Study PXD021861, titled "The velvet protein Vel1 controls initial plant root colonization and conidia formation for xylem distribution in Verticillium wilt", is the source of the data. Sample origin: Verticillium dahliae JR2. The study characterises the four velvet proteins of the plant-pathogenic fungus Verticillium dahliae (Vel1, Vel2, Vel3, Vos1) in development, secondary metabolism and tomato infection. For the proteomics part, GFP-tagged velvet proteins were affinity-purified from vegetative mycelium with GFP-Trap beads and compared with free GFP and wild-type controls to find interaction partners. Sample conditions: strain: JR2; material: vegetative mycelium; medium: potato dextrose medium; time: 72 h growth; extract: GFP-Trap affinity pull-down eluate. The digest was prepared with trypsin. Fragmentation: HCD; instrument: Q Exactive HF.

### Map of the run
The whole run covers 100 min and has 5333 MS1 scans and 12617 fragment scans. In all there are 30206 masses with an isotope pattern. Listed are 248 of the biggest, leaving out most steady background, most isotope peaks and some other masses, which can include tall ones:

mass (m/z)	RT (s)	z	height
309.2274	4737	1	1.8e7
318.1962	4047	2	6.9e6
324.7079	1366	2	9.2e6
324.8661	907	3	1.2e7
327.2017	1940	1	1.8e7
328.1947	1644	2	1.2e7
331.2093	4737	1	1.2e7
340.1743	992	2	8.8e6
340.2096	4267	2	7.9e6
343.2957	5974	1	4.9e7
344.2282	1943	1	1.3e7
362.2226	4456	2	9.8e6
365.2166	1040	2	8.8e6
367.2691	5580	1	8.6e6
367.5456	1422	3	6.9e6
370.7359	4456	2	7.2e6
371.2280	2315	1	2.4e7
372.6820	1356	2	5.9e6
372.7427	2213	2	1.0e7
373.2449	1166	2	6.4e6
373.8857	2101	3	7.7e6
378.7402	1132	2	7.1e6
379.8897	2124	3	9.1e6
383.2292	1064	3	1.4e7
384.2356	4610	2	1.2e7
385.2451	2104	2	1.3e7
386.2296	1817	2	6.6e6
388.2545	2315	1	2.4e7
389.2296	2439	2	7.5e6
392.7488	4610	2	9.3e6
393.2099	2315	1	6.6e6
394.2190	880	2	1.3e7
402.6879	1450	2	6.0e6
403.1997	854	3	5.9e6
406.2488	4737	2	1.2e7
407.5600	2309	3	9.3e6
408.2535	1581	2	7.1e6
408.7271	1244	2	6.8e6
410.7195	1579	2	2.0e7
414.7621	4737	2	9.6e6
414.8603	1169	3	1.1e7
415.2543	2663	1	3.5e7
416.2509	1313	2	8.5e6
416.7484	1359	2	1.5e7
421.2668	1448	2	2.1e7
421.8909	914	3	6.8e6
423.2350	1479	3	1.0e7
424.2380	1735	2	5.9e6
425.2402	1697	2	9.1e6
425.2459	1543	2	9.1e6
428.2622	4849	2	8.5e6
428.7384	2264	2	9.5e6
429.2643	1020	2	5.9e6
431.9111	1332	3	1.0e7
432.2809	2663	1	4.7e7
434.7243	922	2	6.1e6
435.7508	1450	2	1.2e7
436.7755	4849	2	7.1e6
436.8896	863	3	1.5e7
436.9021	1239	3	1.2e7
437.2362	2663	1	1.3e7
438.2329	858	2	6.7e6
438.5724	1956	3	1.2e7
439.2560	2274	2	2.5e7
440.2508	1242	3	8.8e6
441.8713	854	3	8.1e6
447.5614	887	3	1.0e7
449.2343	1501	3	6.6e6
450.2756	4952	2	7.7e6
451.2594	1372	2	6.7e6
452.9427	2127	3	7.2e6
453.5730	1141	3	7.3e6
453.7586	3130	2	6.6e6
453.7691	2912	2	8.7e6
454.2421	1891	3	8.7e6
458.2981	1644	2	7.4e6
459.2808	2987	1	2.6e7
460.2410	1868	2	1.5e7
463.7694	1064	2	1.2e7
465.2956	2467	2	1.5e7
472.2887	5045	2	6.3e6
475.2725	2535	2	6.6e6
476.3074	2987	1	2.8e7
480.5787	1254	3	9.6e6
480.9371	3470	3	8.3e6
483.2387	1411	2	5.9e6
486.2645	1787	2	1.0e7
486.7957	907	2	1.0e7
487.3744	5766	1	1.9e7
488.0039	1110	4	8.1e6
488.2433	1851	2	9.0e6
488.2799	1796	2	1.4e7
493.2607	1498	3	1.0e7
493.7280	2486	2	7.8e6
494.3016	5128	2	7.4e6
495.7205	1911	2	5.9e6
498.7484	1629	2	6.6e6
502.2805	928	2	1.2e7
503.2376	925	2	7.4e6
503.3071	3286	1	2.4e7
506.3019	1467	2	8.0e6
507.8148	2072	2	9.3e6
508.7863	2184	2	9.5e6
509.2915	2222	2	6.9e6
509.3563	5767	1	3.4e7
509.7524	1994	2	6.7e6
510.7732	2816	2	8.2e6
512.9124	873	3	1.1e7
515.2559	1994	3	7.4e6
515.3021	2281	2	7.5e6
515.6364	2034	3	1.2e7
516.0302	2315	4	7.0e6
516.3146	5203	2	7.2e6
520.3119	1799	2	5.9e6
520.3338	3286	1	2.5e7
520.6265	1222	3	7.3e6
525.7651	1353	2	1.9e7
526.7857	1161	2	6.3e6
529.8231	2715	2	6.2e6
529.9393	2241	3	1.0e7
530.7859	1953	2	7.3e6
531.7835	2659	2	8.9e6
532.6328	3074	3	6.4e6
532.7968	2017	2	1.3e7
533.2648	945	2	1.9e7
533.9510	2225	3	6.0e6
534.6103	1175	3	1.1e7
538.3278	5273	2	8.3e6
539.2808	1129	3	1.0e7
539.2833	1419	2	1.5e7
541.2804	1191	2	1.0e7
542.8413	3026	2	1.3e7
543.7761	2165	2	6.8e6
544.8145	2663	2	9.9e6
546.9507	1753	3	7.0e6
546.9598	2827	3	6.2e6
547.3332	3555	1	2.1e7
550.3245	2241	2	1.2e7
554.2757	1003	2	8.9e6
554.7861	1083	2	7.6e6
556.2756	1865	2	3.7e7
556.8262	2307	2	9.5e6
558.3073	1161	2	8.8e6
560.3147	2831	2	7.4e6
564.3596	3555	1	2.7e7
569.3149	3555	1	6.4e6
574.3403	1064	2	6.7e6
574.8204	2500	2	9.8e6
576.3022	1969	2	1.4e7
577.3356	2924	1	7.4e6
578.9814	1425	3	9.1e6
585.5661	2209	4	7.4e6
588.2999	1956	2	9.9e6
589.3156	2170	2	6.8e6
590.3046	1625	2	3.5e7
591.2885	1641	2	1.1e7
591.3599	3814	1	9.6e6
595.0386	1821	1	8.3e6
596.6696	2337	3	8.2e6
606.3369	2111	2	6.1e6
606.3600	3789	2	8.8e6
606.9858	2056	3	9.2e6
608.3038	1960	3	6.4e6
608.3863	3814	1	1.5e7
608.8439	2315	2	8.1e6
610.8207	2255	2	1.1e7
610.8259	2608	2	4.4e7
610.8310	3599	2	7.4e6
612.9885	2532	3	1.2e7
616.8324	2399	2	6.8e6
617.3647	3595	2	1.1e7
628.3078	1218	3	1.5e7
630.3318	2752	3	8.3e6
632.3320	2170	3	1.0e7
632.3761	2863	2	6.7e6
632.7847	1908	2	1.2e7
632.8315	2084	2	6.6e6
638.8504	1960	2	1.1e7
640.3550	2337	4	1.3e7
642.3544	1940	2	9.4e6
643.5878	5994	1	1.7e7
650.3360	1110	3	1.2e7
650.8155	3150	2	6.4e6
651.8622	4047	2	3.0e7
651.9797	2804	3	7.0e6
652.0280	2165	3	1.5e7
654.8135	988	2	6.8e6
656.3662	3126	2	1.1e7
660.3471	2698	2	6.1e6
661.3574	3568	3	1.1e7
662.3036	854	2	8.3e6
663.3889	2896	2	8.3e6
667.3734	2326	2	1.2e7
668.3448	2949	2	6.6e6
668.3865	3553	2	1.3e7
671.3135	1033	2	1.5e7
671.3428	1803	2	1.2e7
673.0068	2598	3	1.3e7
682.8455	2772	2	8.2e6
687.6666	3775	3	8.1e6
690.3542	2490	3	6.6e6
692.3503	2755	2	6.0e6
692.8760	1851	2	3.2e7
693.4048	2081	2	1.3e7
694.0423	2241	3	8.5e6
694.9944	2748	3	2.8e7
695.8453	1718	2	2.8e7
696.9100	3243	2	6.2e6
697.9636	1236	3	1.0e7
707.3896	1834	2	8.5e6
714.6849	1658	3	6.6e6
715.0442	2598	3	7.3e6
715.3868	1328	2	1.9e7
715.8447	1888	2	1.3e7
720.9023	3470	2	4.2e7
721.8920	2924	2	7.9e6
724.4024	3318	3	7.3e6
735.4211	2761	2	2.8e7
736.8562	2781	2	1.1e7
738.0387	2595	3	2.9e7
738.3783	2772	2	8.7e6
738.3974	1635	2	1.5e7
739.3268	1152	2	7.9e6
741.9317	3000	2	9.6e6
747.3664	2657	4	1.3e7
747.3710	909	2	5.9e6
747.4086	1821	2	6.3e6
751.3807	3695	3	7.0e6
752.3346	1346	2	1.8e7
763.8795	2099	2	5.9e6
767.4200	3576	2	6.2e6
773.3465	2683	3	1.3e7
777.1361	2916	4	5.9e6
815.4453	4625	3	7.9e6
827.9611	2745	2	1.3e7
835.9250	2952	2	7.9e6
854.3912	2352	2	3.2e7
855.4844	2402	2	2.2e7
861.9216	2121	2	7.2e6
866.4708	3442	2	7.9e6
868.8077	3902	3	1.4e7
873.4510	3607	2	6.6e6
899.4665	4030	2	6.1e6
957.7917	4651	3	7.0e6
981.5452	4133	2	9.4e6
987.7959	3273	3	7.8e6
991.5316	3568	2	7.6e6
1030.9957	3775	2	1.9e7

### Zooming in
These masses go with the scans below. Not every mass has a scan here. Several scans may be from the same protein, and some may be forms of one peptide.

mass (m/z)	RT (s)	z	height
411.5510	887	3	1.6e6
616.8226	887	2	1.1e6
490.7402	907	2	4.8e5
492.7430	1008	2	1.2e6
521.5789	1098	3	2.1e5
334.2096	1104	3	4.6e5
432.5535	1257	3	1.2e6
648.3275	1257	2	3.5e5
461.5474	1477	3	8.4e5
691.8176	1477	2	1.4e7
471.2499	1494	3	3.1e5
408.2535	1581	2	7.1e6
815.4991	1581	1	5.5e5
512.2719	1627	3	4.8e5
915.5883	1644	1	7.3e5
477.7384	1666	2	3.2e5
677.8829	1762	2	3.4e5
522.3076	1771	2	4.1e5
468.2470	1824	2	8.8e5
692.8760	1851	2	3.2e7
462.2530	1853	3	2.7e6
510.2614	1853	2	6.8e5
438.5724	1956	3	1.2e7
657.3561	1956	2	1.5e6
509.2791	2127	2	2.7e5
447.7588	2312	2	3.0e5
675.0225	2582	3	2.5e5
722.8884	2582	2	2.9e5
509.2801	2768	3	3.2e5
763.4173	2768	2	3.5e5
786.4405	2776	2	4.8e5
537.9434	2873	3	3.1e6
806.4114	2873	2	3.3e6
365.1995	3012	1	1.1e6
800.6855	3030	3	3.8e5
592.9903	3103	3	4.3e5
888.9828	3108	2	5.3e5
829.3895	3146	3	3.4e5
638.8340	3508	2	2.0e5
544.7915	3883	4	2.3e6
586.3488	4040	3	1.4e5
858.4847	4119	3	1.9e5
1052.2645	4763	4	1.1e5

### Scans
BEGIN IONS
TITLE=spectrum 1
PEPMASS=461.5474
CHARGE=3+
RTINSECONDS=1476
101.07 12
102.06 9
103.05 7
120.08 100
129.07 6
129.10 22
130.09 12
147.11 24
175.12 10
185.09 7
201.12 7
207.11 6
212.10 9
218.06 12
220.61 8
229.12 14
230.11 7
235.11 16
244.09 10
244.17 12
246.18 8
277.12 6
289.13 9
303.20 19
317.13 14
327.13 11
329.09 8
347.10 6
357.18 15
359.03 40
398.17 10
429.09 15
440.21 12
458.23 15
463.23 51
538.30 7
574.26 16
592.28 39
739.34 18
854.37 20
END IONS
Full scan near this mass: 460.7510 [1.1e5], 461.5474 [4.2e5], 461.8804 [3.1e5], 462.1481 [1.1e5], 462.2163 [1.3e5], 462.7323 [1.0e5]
Interpreted peaks:
imm Q	101.07
imm E	102.06
imm F	120.08
y1-H2O	129.10
y1-NH3	130.09
y1	147.11
a2	201.12
internal QT-H2O	212.10
internal C[Carbamidomethyl]G	218.06
b2	229.12
internal QT	230.11
internal DQ	244.09
y2	246.18
internal FE	277.12
y3	303.20
internal C[Carbamidomethyl]GV	317.13
internal EC[Carbamidomethyl]G-H2O	329.09
internal EC[Carbamidomethyl]G	347.10
b3	357.18
b4-H2O	440.21
b4	458.23
y4	463.23
y5-H2O	574.26
y5	592.28
y6	739.34
y7	854.37
Possible sequences:
#1 IDQTADFEC[Carbamidomethyl]GVK (99%)
Protein: ATP citrate synthase (VDGE_06973, A0A444SB98)

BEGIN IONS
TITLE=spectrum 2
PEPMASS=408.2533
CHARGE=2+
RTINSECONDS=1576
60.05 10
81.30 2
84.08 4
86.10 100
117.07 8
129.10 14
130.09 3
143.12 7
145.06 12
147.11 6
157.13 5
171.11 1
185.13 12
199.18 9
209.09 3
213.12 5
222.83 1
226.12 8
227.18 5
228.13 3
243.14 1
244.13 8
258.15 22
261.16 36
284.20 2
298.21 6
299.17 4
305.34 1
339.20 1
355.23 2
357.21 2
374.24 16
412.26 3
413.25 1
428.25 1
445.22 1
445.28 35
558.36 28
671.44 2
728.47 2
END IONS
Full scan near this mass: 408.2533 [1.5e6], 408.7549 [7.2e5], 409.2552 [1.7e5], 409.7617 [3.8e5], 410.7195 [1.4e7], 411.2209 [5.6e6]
Interpreted peaks:
a1	60.05
imm K-NH3	84.08
imm L/I	86.10
a2	117.07
y1-H2O	129.10
y1-NH3	130.09
internal GL-CO	143.12
b2	145.06
y1	147.11
internal LA-CO	157.13
internal GL	171.11
internal LA	185.13
internal LL-CO	199.18
internal LL	227.18
internal LN	228.13
y2-H2O	243.14
y2-NH3	244.13
b3	258.15
y2	261.16
internal GLL	284.20
internal LLA	298.21
internal ALN	299.17
internal GLLA	355.23
y3-NH3	357.21
y3	374.24
internal LALN	412.26
y4-NH3	428.25
y4	445.28
y5	558.36
y6	671.44
y7	728.47
Possible sequences:
#1 SGLLALNK (99%)
Protein: ATP citrate synthase (VDGE_06973, A0A444SB98)

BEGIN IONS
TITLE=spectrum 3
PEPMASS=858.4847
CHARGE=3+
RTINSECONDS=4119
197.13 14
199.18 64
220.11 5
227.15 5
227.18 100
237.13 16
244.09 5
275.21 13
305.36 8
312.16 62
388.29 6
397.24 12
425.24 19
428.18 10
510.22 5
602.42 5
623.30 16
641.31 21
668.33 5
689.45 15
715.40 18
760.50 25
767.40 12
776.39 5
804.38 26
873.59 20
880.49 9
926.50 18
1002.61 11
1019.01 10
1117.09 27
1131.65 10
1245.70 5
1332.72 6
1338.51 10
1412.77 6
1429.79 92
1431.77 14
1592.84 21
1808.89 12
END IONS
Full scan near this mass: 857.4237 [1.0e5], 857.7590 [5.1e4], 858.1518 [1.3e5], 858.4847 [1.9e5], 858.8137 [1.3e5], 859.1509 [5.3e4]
Interpreted peaks:
internal PV	197.13
a2	199.18
b2	227.18
internal NE	244.09
y2	275.21
internal PVD	312.16
y3	388.29
internal PSNE	428.18
y5	602.42
internal PVDLSE	641.31
y6	689.45
y13++	715.40
y7	760.50
y8	873.59
y9	1002.61
y18++	1019.01
y20++	1117.09
y10	1131.65
y11	1245.70
y12	1332.72
y13-NH3	1412.77
y13	1429.79
y14	1592.84
y16	1808.89
Possible sequences:
#1 ILIPVDLSEYPSNEEIASTLLKK at M+1 (99%)
Protein: ATP citrate synthase (VDGE_06973, A0A444SB98)

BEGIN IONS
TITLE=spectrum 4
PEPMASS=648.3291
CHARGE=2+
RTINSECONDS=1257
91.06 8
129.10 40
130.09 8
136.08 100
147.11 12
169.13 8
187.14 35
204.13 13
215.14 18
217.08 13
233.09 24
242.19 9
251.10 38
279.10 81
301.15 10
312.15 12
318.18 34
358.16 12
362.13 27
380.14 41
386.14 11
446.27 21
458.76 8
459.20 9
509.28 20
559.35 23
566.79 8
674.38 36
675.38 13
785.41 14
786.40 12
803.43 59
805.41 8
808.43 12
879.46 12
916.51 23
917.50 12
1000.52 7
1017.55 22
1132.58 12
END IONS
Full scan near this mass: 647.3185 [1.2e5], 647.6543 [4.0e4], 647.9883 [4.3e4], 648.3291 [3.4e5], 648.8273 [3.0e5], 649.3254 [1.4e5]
Interpreted peaks:
y1-H2O	129.10
y1-NH3	130.09
imm Y	136.08
y1	147.11
internal TL-CO	187.14
y2	204.13
internal TL	215.14
internal DT	217.08
internal LK	242.19
a2	251.10
b2	279.10
y3-NH3	301.15
y3	318.18
internal LED	358.16
b3-H2O	362.13
b3	380.14
y4	446.27
y8++	458.76
y9++	509.28
y5	559.35
y10++	566.79
y6	674.38
y7-H2O	785.41
y7-NH3	786.40
y7	803.43
y8	916.51
y9-NH3	1000.52
y9	1017.55
y10	1132.58
Possible sequences:
#1 YDTLEDLKNGK (99%)
Protein: NmrA-like domain-containing protein (BJF96_g10301, A0AA44W7I1)

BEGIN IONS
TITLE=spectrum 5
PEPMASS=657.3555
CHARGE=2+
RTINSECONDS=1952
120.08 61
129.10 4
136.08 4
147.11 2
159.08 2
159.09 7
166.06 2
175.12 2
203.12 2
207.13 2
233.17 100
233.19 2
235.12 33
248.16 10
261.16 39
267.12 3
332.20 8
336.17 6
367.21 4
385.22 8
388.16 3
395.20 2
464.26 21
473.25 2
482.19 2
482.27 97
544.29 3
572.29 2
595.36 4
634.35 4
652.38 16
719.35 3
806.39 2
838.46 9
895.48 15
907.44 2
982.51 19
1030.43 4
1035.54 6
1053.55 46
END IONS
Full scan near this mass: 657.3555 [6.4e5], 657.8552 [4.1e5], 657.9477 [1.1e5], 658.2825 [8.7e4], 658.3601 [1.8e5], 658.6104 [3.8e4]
Interpreted peaks:
imm F	120.08
y1-H2O	129.10
y1	147.11
internal AS	159.08
imm W	159.09
internal PH-CO	207.13
a2	233.17
internal PH	235.12
y2	248.16
b2	261.16
b3	332.20
internal PHT	336.17
y3-H2O	367.21
y3	385.22
internal SGWG	388.16
y4-H2O	464.26
y4	482.27
y5	595.36
y6	652.38
b7	719.35
y7	838.46
y8	895.48
y9	982.51
y10-H2O	1035.54
y10	1053.55
Possible sequences:
#1 FIASGWGIPHTK (99%)
Protein: NmrA-like domain-containing protein (BJF96_g10301, A0AA44W7I1)

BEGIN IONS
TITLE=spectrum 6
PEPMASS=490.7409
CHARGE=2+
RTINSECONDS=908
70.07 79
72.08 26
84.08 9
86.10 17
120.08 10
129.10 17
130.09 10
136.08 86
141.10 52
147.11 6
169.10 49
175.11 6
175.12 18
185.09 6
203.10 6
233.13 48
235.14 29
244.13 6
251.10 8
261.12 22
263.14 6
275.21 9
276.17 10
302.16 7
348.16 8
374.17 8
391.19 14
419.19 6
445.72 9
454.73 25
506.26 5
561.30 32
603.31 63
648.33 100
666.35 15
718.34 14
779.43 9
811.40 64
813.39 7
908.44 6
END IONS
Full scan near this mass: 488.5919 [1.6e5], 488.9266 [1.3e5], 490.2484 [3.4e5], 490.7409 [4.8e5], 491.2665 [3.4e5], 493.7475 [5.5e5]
Interpreted peaks:
imm P	70.07
imm V	72.08
imm Y	136.08
y1	175.12
a2	235.14
b2	263.14
y2	276.17
y5++	302.16
y4	506.26
y5	603.31
y6	718.34
Possible sequences:
#1 VYDPTETR (98%)
Protein: DUF2433 domain-containing protein (BJF96_g2724, A0AA44WQA3)

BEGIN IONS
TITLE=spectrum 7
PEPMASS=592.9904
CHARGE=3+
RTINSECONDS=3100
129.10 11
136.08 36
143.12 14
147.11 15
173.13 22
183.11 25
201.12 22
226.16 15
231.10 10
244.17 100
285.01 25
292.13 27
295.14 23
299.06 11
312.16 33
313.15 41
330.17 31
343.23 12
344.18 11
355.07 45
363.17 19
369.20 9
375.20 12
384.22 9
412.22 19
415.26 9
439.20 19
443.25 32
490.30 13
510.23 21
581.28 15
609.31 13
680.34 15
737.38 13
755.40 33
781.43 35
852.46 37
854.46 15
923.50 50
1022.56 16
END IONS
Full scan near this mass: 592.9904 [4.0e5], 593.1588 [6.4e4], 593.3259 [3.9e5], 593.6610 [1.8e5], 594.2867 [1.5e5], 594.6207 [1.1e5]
Interpreted peaks:
y1-H2O	129.10
imm Y	136.08
y1	147.11
a2	173.13
b2-H2O	183.11
b2	201.12
y2-H2O	226.16
internal TE	231.10
y2	244.17
internal YQ	292.13
internal PSQ-H2O	295.14
b3-H2O	312.16
internal PSQ	313.15
b3	330.17
y3	343.23
internal TEL	344.18
internal AYQ	363.17
internal QFV	375.20
internal PSQV	412.22
a4	415.26
internal YQF	439.20
b4	443.25
y4	490.30
b7-H2O	737.38
b7	755.40
y6	781.43
y7	852.46
b8	854.46
y8	923.50
y9	1022.56
Possible sequences:
#1 VTELPSQVAAYQFVPK (99%)
Protein: NmrA-like domain-containing protein (BJF96_g10301, A0AA44W7I1)

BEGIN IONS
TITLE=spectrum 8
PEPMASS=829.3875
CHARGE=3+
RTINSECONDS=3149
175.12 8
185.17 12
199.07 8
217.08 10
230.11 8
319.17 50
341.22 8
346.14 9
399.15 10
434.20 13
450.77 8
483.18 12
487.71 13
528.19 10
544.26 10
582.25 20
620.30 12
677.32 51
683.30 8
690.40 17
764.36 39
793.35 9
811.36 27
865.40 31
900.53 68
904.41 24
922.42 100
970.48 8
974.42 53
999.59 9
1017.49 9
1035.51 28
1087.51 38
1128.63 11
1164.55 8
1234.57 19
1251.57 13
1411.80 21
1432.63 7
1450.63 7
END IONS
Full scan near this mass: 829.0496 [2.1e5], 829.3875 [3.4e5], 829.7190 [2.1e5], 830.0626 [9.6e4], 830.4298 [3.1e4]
Interpreted peaks: nothing assigned
Possible sequences: unassigned

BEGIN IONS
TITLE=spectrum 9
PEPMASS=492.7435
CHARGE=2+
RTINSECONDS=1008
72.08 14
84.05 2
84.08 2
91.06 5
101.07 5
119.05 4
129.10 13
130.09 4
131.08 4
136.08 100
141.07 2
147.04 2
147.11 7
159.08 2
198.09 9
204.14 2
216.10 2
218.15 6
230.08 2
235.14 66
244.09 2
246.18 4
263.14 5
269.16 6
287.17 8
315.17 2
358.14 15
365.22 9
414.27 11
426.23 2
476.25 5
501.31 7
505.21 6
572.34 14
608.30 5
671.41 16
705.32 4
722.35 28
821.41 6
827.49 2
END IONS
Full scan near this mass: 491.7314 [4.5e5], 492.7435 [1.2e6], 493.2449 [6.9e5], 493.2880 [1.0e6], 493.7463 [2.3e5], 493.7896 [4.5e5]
Interpreted peaks:
imm V	72.08
imm Q-NH3	84.05
imm K-NH3	84.08
imm Q	101.07
y1-H2O	129.10
y1-NH3	130.09
imm Y	136.08
y1	147.11
y2	218.15
internal ND	230.08
a2	235.14
internal DQ	244.09
b2	263.14
internal NDQ	358.14
y3	365.22
y4-NH3	476.25
internal NDQF	505.21
y5	608.30
y6-NH3	705.32
y6	722.35
y7	821.41
Possible sequences:
#1 YVNDQFAK (99%)
Protein: Peptidase M20 dimerisation domain-containing protein (BJF96_g7025, A0A2J8DQE1)
Another precursor seems to contribute: GTGVVASPAVK, charge 2, m/z 493.29; its peaks: b2 159.08, b3 216.10, y2 246.18, b4 315.17, y4 414.27, y5 501.31, y6 572.34, y7 671.41

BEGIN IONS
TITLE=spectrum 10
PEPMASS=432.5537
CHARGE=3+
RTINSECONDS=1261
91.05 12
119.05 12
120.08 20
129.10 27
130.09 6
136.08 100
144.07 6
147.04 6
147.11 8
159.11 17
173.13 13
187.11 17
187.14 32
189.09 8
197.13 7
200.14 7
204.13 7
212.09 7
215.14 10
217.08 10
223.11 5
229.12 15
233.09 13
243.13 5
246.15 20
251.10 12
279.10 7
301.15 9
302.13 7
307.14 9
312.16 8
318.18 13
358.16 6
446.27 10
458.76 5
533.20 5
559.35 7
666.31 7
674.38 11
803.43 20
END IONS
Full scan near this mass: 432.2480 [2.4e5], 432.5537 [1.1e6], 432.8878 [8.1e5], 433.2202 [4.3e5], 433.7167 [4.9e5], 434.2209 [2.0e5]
The same neutral mass as scan 4, at another charge and at about the same time. Recurring here: that scan's y1, y2, y3, y4, y5, y6, y7 and y8++.
Interpreted peaks:
y1-H2O	129.10
y1-NH3	130.09
imm Y	136.08
y1	147.11
y2-NH3	187.11
internal TL-CO	187.14
internal DT-CO	189.09
internal TL-H2O	197.13
y2	204.13
internal TL	215.14
internal DT	217.08
internal DL	229.12
internal LE	243.13
a2	251.10
b2	279.10
y3-NH3	301.15
y3	318.18
internal LED	358.16
y4	446.27
y8++	458.76
y5	559.35
y6	674.38
y7	803.43
Possible sequences:
#1 YDTLEDLKNGK (99%)
Protein: NmrA-like domain-containing protein (BJF96_g10301, A0AA44W7I1)

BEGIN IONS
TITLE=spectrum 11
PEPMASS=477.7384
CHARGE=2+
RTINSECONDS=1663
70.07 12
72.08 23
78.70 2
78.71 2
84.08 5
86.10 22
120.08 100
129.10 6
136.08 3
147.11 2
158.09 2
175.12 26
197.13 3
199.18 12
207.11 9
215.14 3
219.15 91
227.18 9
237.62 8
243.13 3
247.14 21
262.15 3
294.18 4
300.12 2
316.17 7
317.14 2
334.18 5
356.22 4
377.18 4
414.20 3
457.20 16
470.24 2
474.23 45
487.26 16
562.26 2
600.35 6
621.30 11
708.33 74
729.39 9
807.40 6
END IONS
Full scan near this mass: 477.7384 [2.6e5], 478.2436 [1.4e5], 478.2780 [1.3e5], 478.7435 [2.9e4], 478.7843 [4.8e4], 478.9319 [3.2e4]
Interpreted peaks:
imm P	70.07
imm V	72.08
imm F	120.08
y1-NH3	158.09
y1	175.12
a2	219.15
y4++	237.62
b2	247.14
internal PSD	300.12
b3-H2O	316.17
b3	334.18
y3	377.18
y4-NH3	457.20
y4	474.23
y5	621.30
y6	708.33
y7	807.40
Possible sequences:
#1 FVSFPSDR (99%)
Protein: 26S proteasome regulatory subunit RPN2 (BJF96_g937, A0A2J8FT30)

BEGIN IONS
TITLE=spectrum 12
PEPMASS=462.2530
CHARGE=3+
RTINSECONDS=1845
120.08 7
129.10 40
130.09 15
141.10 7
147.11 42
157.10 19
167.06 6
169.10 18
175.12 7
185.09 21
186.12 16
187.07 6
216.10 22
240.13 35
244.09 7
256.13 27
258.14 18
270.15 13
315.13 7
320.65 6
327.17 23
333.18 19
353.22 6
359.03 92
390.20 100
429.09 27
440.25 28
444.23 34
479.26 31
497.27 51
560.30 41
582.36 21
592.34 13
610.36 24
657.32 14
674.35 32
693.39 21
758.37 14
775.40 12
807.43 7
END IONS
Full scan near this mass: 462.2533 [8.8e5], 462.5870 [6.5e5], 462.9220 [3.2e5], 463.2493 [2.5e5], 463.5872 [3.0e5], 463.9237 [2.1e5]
Interpreted peaks:
y1-H2O	129.10
y1-NH3	130.09
internal PA-CO	141.10
y1	147.11
a2	157.10
internal PA	169.10
b2	185.09
internal GE	187.07
internal TN	216.10
internal PAA	240.13
internal GGE	244.09
b3	256.13
y2-H2O	258.14
internal AGGE	315.13
b4	327.17
y3	333.18
internal PAAL	353.22
y4	390.20
b5	440.25
b6-H2O	479.26
b6	497.27
y6	560.30
a7	582.36
b7-H2O	592.34
b7	610.36
y7-NH3	657.32
y7	674.35
b8-H2O	693.39
y8-NH3	758.37
y8	775.40
b9-H2O	807.43
Possible sequences:
#1 SPAALGLTNVAGGEK (98%)
Protein: ATP citrate synthase (VDGE_06973, A0A444SB98)

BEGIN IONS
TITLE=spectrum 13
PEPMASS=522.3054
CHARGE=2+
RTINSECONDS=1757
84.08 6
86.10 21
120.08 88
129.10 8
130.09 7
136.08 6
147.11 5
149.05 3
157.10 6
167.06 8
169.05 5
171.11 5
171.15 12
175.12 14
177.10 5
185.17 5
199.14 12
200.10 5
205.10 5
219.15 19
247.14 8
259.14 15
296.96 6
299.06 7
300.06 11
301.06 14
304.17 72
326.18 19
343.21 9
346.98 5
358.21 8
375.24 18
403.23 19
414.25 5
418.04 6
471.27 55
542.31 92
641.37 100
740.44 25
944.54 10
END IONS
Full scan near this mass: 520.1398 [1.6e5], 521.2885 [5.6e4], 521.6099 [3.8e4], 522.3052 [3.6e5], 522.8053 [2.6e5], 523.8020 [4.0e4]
Interpreted peaks:
imm F	120.08
a2	129.10
b2	157.10
internal VA	171.11
internal VV-CO	171.15
y1	175.12
internal GF-CO	177.10
internal VV	199.14
internal AGA	200.10
internal GF	205.10
internal FV-CO	219.15
internal FV	247.14
b3	304.17
y3-NH3	326.18
y3	343.21
b4	403.23
y4	414.25
y5	471.27
y6	542.31
y7	641.37
y8	740.44
y10	944.54
Possible sequences:
#1 VGFVVAGAPAR (99%)
Protein: Aminomethyltransferase (BJF96_g2282, A0AA45ANX7)

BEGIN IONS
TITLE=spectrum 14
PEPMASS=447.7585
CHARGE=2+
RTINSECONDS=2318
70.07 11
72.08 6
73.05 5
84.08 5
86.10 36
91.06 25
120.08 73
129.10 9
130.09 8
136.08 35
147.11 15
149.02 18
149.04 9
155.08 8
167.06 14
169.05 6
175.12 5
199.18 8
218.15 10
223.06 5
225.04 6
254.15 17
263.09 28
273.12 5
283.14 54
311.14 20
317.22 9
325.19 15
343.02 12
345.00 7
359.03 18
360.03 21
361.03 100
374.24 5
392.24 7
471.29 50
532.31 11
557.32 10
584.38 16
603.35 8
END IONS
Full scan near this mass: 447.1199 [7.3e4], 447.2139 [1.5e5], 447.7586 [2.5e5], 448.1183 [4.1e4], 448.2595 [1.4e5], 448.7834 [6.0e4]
Interpreted peaks:
imm P	70.07
imm V	72.08
imm K-NH3	84.08
imm L/I	86.10
imm F	120.08
y1-H2O	129.10
y1-NH3	130.09
imm Y	136.08
y1	147.11
internal PG	155.08
y2	218.15
internal PGV	254.15
a2	283.14
b2	311.14
y3	317.22
internal PGVA	325.19
y4	374.24
y5	471.29
y6	584.38
Possible sequences:
#1 FYIPGVAK (99%)
Protein: FACT complex subunit POB3 (BJF96_g4598, A0A444RR93)

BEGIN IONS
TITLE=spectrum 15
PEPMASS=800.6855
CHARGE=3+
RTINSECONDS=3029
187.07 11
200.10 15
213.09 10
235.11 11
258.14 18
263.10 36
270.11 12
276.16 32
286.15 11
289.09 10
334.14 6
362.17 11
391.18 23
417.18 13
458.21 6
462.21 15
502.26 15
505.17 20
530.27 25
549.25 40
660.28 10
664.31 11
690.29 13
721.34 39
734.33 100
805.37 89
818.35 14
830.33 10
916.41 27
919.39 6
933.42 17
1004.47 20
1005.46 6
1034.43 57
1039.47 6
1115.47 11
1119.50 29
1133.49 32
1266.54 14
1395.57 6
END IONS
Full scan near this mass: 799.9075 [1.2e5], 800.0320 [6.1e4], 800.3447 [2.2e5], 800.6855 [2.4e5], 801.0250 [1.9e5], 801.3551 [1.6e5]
Interpreted peaks:
internal DA	187.07
internal AQ	200.10
internal PD	213.09
internal FD-CO	235.11
y2-H2O	258.14
internal FD	263.10
internal GPD	270.11
y2	276.16
internal C[Carbamidomethyl]Q	289.09
internal FDA	334.14
internal DVF	362.17
y3	391.18
b4	417.18
y9-H2O++	458.21
y4	462.21
a5	502.26
internal C[Carbamidomethyl]QTD	505.17
b5	530.27
y5	549.25
y6-NH3	660.28
b6	690.29
y7	734.33
y8	805.37
b7	818.35
y9-NH3	916.41
b8	919.39
y9	933.42
y10	1004.47
b9	1034.43
b10-H2O	1115.47
y11	1119.50
b10	1133.49
y12	1266.54
b12	1395.57
Possible sequences:
#1 FGPDLC[Carbamidomethyl]QTDVFDAQAGQSADEK at M+1 (99%)
Protein: PCI domain-containing protein (BJF96_g5360, A0A2J8D104)

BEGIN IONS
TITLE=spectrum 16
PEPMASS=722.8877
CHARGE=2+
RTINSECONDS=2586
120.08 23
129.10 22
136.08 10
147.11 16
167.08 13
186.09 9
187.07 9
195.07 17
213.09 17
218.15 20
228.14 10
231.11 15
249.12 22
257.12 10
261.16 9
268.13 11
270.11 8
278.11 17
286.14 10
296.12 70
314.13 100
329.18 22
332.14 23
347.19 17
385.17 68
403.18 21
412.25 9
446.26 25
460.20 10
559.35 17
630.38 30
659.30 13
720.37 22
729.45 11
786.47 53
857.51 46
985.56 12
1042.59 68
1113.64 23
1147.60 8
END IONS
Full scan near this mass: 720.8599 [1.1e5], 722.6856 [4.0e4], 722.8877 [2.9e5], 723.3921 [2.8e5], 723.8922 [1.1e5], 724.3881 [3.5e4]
Interpreted peaks:
y1-H2O	129.10
y1	147.11
internal GQ	186.09
b2-H2O	213.09
y2	218.15
internal AGV	228.14
internal AGQ	257.12
b3-H2O	314.13
y3-H2O	329.18
b3	332.14
y3	347.19
b4-H2O	385.17
b4	403.18
y4	446.26
b5	460.20
y5	559.35
y6	630.38
b7	659.30
y7	729.45
y8	786.47
y9	857.51
y10	985.56
y11	1042.59
y12	1113.64
Possible sequences:
#1 [Acetyl]-STTAGQAGVALVEAK (99%)
Protein: Uncharacterized protein (BJF96_g9343, A0AA45AHW3)

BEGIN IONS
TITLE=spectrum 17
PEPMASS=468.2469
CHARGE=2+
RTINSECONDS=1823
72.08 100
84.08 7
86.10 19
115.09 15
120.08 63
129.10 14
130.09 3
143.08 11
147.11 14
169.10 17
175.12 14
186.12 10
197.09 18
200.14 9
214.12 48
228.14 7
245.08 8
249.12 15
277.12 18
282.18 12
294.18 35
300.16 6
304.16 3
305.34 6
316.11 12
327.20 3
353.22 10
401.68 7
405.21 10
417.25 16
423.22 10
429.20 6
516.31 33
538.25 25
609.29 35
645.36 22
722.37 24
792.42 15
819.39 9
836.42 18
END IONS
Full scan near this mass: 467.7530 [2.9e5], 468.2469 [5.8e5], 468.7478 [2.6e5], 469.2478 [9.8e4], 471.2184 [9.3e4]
Interpreted peaks:
imm V	72.08
imm K-NH3	84.08
imm L/I	86.10
imm F	120.08
y1-H2O	129.10
y1-NH3	130.09
y1	147.11
a2	186.12
b2-NH3	197.09
internal NL-CO	200.14
b2	214.12
internal NL	228.14
internal DE	245.08
internal EF-CO	249.12
internal EF	277.12
y2	294.18
internal LAD	300.16
internal ADE	316.11
b3	327.20
y3-H2O	405.21
y3	423.22
internal LADE	429.20
y4	538.25
y5	609.29
y6	722.37
y7-NH3	819.39
y7	836.42
Possible sequences:
#1 VNLADEFK (99%)
Protein: Thioredoxin domain-containing protein (BJF96_g6968, A0A2J8BYL0)

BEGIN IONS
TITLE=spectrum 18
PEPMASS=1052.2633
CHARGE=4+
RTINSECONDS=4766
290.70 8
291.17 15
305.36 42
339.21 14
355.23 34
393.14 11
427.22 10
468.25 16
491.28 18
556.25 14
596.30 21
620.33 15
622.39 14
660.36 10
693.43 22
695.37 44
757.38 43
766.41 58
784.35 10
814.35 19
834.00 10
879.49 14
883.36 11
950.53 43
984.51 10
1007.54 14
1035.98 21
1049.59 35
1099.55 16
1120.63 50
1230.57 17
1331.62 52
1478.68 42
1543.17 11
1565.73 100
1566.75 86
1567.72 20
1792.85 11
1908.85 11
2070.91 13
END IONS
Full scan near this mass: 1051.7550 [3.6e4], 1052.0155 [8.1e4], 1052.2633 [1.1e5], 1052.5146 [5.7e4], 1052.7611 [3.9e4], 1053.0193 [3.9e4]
Interpreted peaks:
y3	291.17
b3	355.23
internal YDN	393.14
y8-NH3++	427.22
internal PGIAE	468.25
y5	491.28
internal PGIAEQ	596.30
y6	620.33
b6	622.39
b7	693.43
y7	757.38
b9	950.53
y9	984.51
y18++	1035.98
b10	1049.59
y10	1099.55
b11	1120.63
y11	1230.57
y12	1331.62
y13	1478.68
y14	1565.73
y16	1792.85
y18	2070.91
Possible sequences:
#1 IQIPGIAEQVAPVTEEEESLYDNISFTMDNIHESLGSK at M+2 (90%)
Protein: Peptidase M20 dimerisation domain-containing protein (BJF96_g7025, A0A2J8DQE1)

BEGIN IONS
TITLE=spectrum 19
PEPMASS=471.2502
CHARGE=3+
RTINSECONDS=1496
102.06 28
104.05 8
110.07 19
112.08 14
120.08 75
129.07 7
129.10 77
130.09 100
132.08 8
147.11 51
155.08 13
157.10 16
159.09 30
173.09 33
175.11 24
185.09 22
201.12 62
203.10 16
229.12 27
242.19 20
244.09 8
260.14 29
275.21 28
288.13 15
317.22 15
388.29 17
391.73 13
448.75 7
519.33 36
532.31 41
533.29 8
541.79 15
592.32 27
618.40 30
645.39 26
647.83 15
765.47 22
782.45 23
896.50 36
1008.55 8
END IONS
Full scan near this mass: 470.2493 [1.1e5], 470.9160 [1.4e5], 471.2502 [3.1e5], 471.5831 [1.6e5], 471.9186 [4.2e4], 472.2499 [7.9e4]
Interpreted peaks:
imm E	102.06
imm H	110.07
y1-H2O	129.10
y1-NH3	130.09
y1	147.11
imm W	159.09
a2	201.12
b2	229.12
y2-H2O	242.19
internal TW-CO	260.14
internal TW	288.13
y3	317.22
y7++	391.73
y8++	448.75
y5	532.31
y9++	541.79
y10++	592.32
y6	645.39
y11-H2O++	647.83
y7	782.45
y8	896.50
Possible sequences:
#1 VETWNHLSQGLK (99%)
Protein: NADH:flavin oxidoreductase/NADH oxidase N-terminal domain-containing protein (BJF96_g9426, A0AA45AHJ8)

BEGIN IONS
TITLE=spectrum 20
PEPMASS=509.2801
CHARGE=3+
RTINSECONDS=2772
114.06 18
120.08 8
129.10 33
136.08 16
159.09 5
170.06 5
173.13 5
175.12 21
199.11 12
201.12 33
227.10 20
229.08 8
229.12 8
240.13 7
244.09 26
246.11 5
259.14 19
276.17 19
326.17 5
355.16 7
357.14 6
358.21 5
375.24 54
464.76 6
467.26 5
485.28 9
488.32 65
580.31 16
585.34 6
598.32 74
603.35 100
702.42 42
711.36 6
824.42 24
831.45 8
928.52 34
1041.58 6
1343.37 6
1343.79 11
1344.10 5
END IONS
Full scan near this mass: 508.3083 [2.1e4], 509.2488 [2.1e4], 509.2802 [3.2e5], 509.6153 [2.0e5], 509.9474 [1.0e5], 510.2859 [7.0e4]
Interpreted peaks:
b1	114.06
internal VT-CO	173.13
y1	175.12
internal PE-CO	199.11
internal VT	201.12
internal PE	227.10
b2	229.08
internal EV	229.12
internal DQ	244.09
y2-NH3	259.14
y2	276.17
internal PEV	326.17
b3	357.14
y3-NH3	358.21
y3	375.24
y8++	464.76
y4	488.32
b5-H2O	580.31
y10++	585.34
b5	598.32
y5	603.35
y6	702.42
b7	824.42
y7	831.45
y8	928.52
y9	1041.58
Possible sequences:
#1 [Acetyl]-ADQKLPEVDLVTR (99%)
Protein: Ubiquitin-activating enzyme E1 1 (VDGE_00422, A0A444S8R7)

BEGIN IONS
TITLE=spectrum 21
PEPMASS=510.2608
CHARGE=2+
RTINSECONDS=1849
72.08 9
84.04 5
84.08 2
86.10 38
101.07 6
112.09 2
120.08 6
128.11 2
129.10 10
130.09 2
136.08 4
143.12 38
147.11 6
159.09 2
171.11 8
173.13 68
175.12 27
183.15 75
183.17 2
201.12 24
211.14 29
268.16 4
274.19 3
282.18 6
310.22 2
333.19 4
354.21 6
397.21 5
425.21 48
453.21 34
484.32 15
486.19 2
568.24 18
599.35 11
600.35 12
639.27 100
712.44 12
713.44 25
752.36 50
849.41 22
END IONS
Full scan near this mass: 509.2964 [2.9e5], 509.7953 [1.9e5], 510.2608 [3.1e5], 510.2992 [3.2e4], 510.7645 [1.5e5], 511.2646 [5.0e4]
Interpreted peaks:
imm L/I	86.10
imm R-NH3	112.09
imm Y	136.08
a2	143.12
b2	171.11
y1	175.12
internal LP-CO	183.15
internal LP	211.14
b3	268.16
internal PLA	282.18
internal PLAD	397.21
y7++	425.21
y3	453.21
y4	568.24
y5	639.27
y6	752.36
y7	849.41
Possible sequences:
#1 GLPLADYDR (99%)
Protein: NADH:flavin oxidoreductase/NADH oxidase N-terminal domain-containing protein (BJF96_g9426, A0AA45AHJ8)

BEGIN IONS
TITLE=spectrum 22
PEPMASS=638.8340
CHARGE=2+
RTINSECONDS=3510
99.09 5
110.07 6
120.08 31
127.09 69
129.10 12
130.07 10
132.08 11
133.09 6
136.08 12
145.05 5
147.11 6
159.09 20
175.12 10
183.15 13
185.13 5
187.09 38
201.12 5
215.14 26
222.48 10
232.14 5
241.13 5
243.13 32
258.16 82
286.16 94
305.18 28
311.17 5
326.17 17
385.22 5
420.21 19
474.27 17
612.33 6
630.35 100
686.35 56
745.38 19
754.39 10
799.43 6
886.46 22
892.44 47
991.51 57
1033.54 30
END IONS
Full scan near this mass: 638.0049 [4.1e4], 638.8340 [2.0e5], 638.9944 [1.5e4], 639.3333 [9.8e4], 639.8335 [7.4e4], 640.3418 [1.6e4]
Interpreted peaks:
imm F	120.08
y1-H2O	129.10
y1	147.11
imm W	159.09
a2	258.16
b2	286.16
y3	305.18
internal DPI	326.17
b3	385.22
y4	420.21
y6-H2O	612.33
y6	630.35
y7	745.38
y8	892.44
y9	991.51
Possible sequences:
#1 VWVFDPIDGTK (99%)
Protein: 3'(2'),5'-bisphosphate nucleotidase (BJF96_g4046, A0AA45AN45)

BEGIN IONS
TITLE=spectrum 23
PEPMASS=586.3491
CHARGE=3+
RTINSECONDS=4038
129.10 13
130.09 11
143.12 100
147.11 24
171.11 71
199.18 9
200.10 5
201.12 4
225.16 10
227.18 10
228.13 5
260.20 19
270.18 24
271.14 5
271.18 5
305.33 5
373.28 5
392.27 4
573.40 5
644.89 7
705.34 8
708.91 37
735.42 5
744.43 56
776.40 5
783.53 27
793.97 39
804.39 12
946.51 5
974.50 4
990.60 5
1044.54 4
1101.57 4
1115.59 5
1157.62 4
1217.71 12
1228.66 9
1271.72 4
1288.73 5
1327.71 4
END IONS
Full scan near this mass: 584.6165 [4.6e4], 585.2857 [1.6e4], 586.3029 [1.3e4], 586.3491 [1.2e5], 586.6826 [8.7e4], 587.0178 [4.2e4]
Interpreted peaks: nothing assigned
Possible sequences: unknown

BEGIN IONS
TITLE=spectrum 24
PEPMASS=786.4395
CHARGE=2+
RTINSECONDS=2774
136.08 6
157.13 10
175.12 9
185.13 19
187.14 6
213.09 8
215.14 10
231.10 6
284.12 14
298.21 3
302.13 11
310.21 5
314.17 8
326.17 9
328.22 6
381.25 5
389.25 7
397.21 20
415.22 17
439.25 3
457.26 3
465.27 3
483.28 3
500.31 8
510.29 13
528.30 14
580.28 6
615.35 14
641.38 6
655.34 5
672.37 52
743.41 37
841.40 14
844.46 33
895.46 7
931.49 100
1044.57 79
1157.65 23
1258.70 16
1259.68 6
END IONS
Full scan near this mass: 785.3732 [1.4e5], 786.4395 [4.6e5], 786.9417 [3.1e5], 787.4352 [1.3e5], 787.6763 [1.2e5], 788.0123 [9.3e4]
Interpreted peaks:
a2	157.13
y1	175.12
b2	185.13
internal TL-CO	187.14
internal ET-H2O	213.09
internal TL	215.14
internal ET	231.10
internal GPE	284.12
internal AET	302.13
internal TLL-H2O	310.21
b3	314.17
internal TLL	328.22
y3	389.25
b4-H2O	397.21
b4	415.22
internal ETLL	457.26
a5	500.31
b5-H2O	510.29
b5	528.30
y5	615.35
y6-NH3	655.34
y6	672.37
y7	743.41
y8	844.46
y9	931.49
y10	1044.57
y11	1157.65
y12	1258.70
Possible sequences:
#1 LAETLLSTAGPETLR (99%)
Protein: Aminomethyltransferase (BJF96_g2282, A0AA45ANX7)

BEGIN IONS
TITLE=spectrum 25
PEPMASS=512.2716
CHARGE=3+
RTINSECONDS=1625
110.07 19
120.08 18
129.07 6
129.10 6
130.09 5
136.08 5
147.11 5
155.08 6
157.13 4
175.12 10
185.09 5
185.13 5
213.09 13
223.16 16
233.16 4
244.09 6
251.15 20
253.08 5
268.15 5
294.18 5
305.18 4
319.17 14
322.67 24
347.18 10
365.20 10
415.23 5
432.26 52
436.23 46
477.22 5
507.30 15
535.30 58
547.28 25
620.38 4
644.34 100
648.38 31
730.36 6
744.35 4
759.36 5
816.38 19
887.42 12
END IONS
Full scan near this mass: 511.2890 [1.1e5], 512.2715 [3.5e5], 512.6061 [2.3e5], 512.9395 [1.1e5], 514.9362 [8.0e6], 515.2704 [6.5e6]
Interpreted peaks:
imm H	110.07
internal AG	129.07
internal LA-CO	157.13
y1	175.12
internal DP-CO	185.09
internal LA	185.13
internal DP	213.09
a2	223.16
internal AGD	244.09
b2	251.15
b5++	268.15
y3	319.17
y6++	322.67
b3-H2O	347.18
b3	365.20
y4-NH3	415.23
y4	432.26
b4	436.23
a5	507.30
b5	535.30
y5	547.28
a6	620.38
y6	644.34
b6	648.38
y7	759.36
y8	816.38
y9	887.42
Possible sequences:
#1 HINAVLAGDPDLGSR (99%)
Protein: Fimbrin (BJF96_g999, A0A2J8DWM2)

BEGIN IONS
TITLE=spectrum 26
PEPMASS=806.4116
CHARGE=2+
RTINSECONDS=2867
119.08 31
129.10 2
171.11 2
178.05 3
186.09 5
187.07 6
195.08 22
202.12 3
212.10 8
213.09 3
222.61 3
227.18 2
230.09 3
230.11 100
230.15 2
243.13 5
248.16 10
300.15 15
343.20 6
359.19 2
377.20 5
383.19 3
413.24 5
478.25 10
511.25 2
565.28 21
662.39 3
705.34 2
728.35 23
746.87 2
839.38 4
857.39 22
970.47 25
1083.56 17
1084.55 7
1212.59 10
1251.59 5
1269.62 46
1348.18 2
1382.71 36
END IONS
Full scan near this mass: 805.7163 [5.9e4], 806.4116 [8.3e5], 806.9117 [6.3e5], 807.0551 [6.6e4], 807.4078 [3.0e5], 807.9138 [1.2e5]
Interpreted peaks:
y1-H2O	129.10
internal IG	171.11
internal GE	187.07
a2	202.12
b2-H2O	212.10
b2-NH3	213.09
internal LL	227.18
b2	230.11
y2-H2O	230.15
internal EL	243.13
y2	248.16
internal IGE	300.15
b3	343.20
y3-H2O	359.19
y3	377.20
b4-NH3	383.19
internal IGEL	413.24
y4	478.25
b5-H2O	511.25
y5	565.28
y6	728.35
y13-H2O++	746.87
y7-H2O	839.38
y7	857.39
y8	970.47
y9	1083.56
y11	1269.62
y12	1382.71
Possible sequences:
#1 TQIGELLEYSTETK (99%)
Protein: Ribosomal protein (BJF96_g1783, A0A2J8DSQ3)

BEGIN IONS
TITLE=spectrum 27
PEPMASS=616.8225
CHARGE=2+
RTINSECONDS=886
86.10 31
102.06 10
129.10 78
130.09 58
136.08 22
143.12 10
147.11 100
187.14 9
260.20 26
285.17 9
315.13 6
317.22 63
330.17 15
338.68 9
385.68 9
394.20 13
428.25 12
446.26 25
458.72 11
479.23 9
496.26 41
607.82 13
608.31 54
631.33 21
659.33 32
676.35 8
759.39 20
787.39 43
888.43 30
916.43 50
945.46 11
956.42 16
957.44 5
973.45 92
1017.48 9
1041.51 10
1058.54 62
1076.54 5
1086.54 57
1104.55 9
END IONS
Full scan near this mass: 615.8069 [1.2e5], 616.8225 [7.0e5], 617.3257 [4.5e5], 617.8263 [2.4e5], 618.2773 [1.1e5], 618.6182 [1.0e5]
Interpreted peaks:
imm L/I	86.10
imm E	102.06
y1-H2O	129.10
y1-NH3	130.09
imm Y	136.08
y1	147.11
y2	260.20
b3	285.17
internal QEG	315.13
y3	317.22
b6++	330.17
b7-NH3++	385.68
b7++	394.20
y4-H2O	428.25
y4	446.26
b8++	458.72
b5	496.26
parent-H2O++	607.82
parent-NH3++	608.31
a6	631.33
b6	659.33
a7	759.39
b7	787.39
a8	888.43
b8	916.43
a9	945.46
b9-NH3	956.42
b9	973.45
a10	1058.54
y10	1076.54
b10	1086.54
Possible sequences:
#1 RAGPNYQEGLK (99%)
Protein: ATP citrate synthase (VDGE_06973, A0A444SB98)

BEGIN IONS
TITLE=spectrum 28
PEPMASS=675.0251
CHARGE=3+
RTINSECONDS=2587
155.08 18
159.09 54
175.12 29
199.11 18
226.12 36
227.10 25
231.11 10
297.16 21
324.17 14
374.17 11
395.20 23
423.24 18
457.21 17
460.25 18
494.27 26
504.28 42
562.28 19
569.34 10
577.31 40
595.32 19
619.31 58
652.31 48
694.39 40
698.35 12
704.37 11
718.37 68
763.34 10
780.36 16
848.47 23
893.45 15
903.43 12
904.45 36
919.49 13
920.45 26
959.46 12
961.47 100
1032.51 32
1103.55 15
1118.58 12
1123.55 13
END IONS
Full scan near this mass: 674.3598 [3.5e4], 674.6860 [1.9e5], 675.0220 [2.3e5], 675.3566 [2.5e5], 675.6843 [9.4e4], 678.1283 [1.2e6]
Interpreted peaks:
internal PG	155.08
imm W	159.09
y1	175.12
internal PGA	226.12
internal PGAA	297.16
b3	324.17
b4	395.20
b10++	460.25
b5	494.27
y4	504.28
b6-H2O	577.31
b6	595.32
y5	619.31
b7	694.39
y6	718.37
b9	848.47
y7	904.45
y8	961.47
y9	1032.51
y10	1103.55
Possible sequences:
#1 SVHAVTVPGAAAGWVDTVER at M+1 (99%)
Protein: Gamma-glutamyltranspeptidase (VDGE_02575, A0A444RSS4)

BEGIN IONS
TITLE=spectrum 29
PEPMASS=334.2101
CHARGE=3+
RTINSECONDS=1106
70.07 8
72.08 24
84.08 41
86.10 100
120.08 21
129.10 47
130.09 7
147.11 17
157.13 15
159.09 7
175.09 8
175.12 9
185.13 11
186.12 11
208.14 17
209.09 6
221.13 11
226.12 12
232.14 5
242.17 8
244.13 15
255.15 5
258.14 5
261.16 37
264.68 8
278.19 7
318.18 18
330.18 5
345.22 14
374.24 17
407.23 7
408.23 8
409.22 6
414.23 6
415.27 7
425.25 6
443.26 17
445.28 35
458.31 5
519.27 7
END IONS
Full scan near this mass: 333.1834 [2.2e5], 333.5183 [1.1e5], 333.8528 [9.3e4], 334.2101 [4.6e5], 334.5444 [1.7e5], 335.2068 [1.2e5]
Compared with scan 2, the neutral mass is about 185.12 Da heavier. Shared peaks include scan 2's y1, y2, y3 and y4. Moved by the same mass: scan 2's b2 to 330.18 (b4 here), b3 to 443.26 (b5 here).
Interpreted peaks:
imm K-NH3	84.08
imm L/I	86.10
y1-H2O	129.10
y1-NH3	130.09
y1	147.11
internal LA-CO	157.13
internal LA	185.13
b2	186.12
y2-NH3	244.13
b3-H2O	255.15
internal SGL	258.14
y2	261.16
b4	330.18
y3	374.24
a5	415.27
b5-H2O	425.25
b5	443.26
y4	445.28
Possible sequences:
#1 GKSGLLALNK (99%)
Protein: ATP citrate synthase (VDGE_06973, A0A444SB98)

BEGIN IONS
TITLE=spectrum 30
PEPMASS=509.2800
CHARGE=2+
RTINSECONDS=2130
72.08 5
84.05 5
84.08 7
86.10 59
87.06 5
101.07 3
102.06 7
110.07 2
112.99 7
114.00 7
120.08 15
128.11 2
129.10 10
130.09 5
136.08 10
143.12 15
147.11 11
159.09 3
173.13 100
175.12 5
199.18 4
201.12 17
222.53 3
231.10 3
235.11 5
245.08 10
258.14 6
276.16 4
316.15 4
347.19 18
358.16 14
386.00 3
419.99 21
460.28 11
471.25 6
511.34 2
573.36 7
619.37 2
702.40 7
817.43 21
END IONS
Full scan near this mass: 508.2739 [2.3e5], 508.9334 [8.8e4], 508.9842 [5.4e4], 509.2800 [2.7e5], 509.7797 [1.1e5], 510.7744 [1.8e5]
Interpreted peaks:
imm E-H2O	84.05
imm K-NH3	84.08
imm L/I	86.10
imm E	102.06
y1-H2O	129.10
y1-NH3	130.09
y1	147.11
a2	173.13
b2	201.12
internal DE	245.08
y2-H2O	258.14
y2	276.16
b3	316.15
y3	347.19
internal LDE	358.16
y4	460.28
internal LDEI	471.25
y5	573.36
y6	702.40
y7	817.43
Possible sequences:
#1 SLDEILAEK (99%)
Protein: Uncharacterized protein (VDGE_04215, A0A2J8DMP4)

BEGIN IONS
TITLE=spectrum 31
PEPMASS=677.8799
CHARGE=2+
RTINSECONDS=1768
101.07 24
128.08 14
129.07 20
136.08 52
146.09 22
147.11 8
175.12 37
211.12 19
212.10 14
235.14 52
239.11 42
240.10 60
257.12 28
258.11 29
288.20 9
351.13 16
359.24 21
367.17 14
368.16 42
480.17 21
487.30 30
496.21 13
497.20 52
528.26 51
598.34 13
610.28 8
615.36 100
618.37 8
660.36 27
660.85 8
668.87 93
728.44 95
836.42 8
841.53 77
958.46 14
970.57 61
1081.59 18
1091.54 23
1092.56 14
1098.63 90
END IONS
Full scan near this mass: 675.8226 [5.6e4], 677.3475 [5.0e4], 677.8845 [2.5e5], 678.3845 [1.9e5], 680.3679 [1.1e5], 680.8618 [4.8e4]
Interpreted peaks:
a1	101.07
y1	175.12
b2-H2O	239.11
b2-NH3	240.10
b2	257.12
internal QE	258.11
y2	288.20
y3	359.24
b3-H2O	367.17
b3-NH3	368.16
y4	487.30
b4-NH3	497.20
b5-NH3	610.28
y5	615.36
parent-H2O++	668.87
y6	728.44
y7	841.53
y8	970.57
y9	1098.63
Possible sequences:
#1 QQQELIQQALR (99%)
Protein: 26S proteasome regulatory subunit RPN2 (BJF96_g937, A0A2J8FT30)

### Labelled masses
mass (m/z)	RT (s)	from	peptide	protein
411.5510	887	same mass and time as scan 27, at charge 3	RAGPNYQEGLK	ATP citrate synthase (A0A444SB98)
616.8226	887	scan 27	RAGPNYQEGLK	ATP citrate synthase (A0A444SB98)
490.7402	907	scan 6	VYDPTETR	DUF2433 domain-containing protein (A0AA44WQA3)
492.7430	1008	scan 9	YVNDQFAK	Peptidase M20 dimerisation domain-containing protein (A0A2J8DQE1)
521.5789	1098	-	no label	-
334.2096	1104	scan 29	GKSGLLALNK	ATP citrate synthase (A0A444SB98)
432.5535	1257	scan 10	YDTLEDLKNGK	NmrA-like domain-containing protein (A0AA44W7I1)
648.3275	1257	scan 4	YDTLEDLKNGK	NmrA-like domain-containing protein (A0AA44W7I1)
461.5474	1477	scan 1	IDQTADFEC[Carbamidomethyl]GVK	ATP citrate synthase (A0A444SB98)
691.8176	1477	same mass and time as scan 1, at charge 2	IDQTADFEC[Carbamidomethyl]GVK	ATP citrate synthase (A0A444SB98)
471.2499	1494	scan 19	VETWNHLSQGLK	NADH:flavin oxidoreductase/NADH oxidase N-terminal domain-containing protein (A0AA45AHJ8)
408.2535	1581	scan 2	SGLLALNK	ATP citrate synthase (A0A444SB98)
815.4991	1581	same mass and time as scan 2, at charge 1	SGLLALNK	ATP citrate synthase (A0A444SB98)
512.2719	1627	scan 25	HINAVLAGDPDLGSR	Fimbrin (A0A2J8DWM2)
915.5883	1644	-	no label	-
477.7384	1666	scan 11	FVSFPSDR	26S proteasome regulatory subunit RPN2 (A0A2J8FT30)
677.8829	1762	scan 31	QQQELIQQALR	26S proteasome regulatory subunit RPN2 (A0A2J8FT30)
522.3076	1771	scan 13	VGFVVAGAPAR	Aminomethyltransferase (A0AA45ANX7)
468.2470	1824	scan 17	VNLADEFK	Thioredoxin domain-containing protein (A0A2J8BYL0)
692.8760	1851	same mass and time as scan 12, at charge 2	SPAALGLTNVAGGEK	ATP citrate synthase (A0A444SB98)
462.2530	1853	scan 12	SPAALGLTNVAGGEK	ATP citrate synthase (A0A444SB98)
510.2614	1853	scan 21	GLPLADYDR	NADH:flavin oxidoreductase/NADH oxidase N-terminal domain-containing protein (A0AA45AHJ8)
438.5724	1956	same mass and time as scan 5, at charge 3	FIASGWGIPHTK	NmrA-like domain-containing protein (A0AA44W7I1)
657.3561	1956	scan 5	FIASGWGIPHTK	NmrA-like domain-containing protein (A0AA44W7I1)
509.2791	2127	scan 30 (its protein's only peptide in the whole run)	SLDEILAEK	Uncharacterized protein (A0A2J8DMP4) (rests on one peptide)
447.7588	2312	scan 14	FYIPGVAK	FACT complex subunit POB3 (A0A444RR93)
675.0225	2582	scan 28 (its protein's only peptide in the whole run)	SVHAVTVPGAAAGWVDTVER at M+1	Gamma-glutamyltranspeptidase (A0A444RSS4) (rests on one peptide)
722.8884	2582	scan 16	[Acetyl]-STTAGQAGVALVEAK	Uncharacterized protein (A0AA45AHW3)
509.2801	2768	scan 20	[Acetyl]-ADQKLPEVDLVTR	Ubiquitin-activating enzyme E1 1 (A0A444S8R7)
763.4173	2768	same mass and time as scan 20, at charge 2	[Acetyl]-ADQKLPEVDLVTR	Ubiquitin-activating enzyme E1 1 (A0A444S8R7)
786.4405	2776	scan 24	LAETLLSTAGPETLR	Aminomethyltransferase (A0AA45ANX7)
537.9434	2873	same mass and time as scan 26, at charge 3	TQIGELLEYSTETK	Ribosomal protein (A0A2J8DSQ3)
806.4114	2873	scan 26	TQIGELLEYSTETK	Ribosomal protein (A0A2J8DSQ3)
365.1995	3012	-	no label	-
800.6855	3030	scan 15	FGPDLC[Carbamidomethyl]QTDVFDAQAGQSADEK at M+1	PCI domain-containing protein (A0A2J8D104)
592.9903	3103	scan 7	VTELPSQVAAYQFVPK	NmrA-like domain-containing protein (A0AA44W7I1)
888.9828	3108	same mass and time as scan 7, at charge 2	VTELPSQVAAYQFVPK	NmrA-like domain-containing protein (A0AA44W7I1)
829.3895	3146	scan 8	no label	-
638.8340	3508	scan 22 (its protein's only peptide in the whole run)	VWVFDPIDGTK	3'(2'),5'-bisphosphate nucleotidase (A0AA45AN45) (rests on one peptide)
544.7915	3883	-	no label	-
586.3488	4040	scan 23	no label	-
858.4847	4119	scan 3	ILIPVDLSEYPSNEEIASTLLKK at M+1	ATP citrate synthase (A0A444SB98)
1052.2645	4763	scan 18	IQIPGIAEQVAPVTEEEESLYDNISFTMDNIHESLGSK at M+2	Peptidase M20 dimerisation domain-containing protein (A0A2J8DQE1)

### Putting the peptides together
- Scans 1, 2, 3, 12, 27 and 29: 6 peptides of ATP citrate synthase (VDGE_06973, A0A444SB98). These scans cover residues 124-133, 209-231, 286-297, 303-317 and 470-480 of its 525 residues.
- Scans 4, 5, 7 and 10: 3 peptides of NmrA-like domain-containing protein (BJF96_g10301, A0AA44W7I1). These scans cover residues 102-113 and 233-259 of its 301 residues.
- Scans 9 and 18: 2 peptides of Peptidase M20 dimerisation domain-containing protein (BJF96_g7025, A0A2J8DQE1). These scans cover residues 257-294 and 360-367 of its 476 residues.
- Scans 11 and 31: 2 peptides of 26S proteasome regulatory subunit RPN2 (BJF96_g937, A0A2J8FT30). These scans cover residues 1010-1017 and 1074-1084 of its 1153 residues.
- Scans 13 and 24: 2 peptides of Aminomethyltransferase (BJF96_g2282, A0AA45ANX7). These scans cover residues 291-305 and 379-389 of its 466 residues.
- Scans 19 and 21: 2 peptides of NADH:flavin oxidoreductase/NADH oxidase N-terminal domain-containing protein (BJF96_g9426, A0AA45AHJ8). These scans cover residues 273-284 and 377-385 of its 407 residues.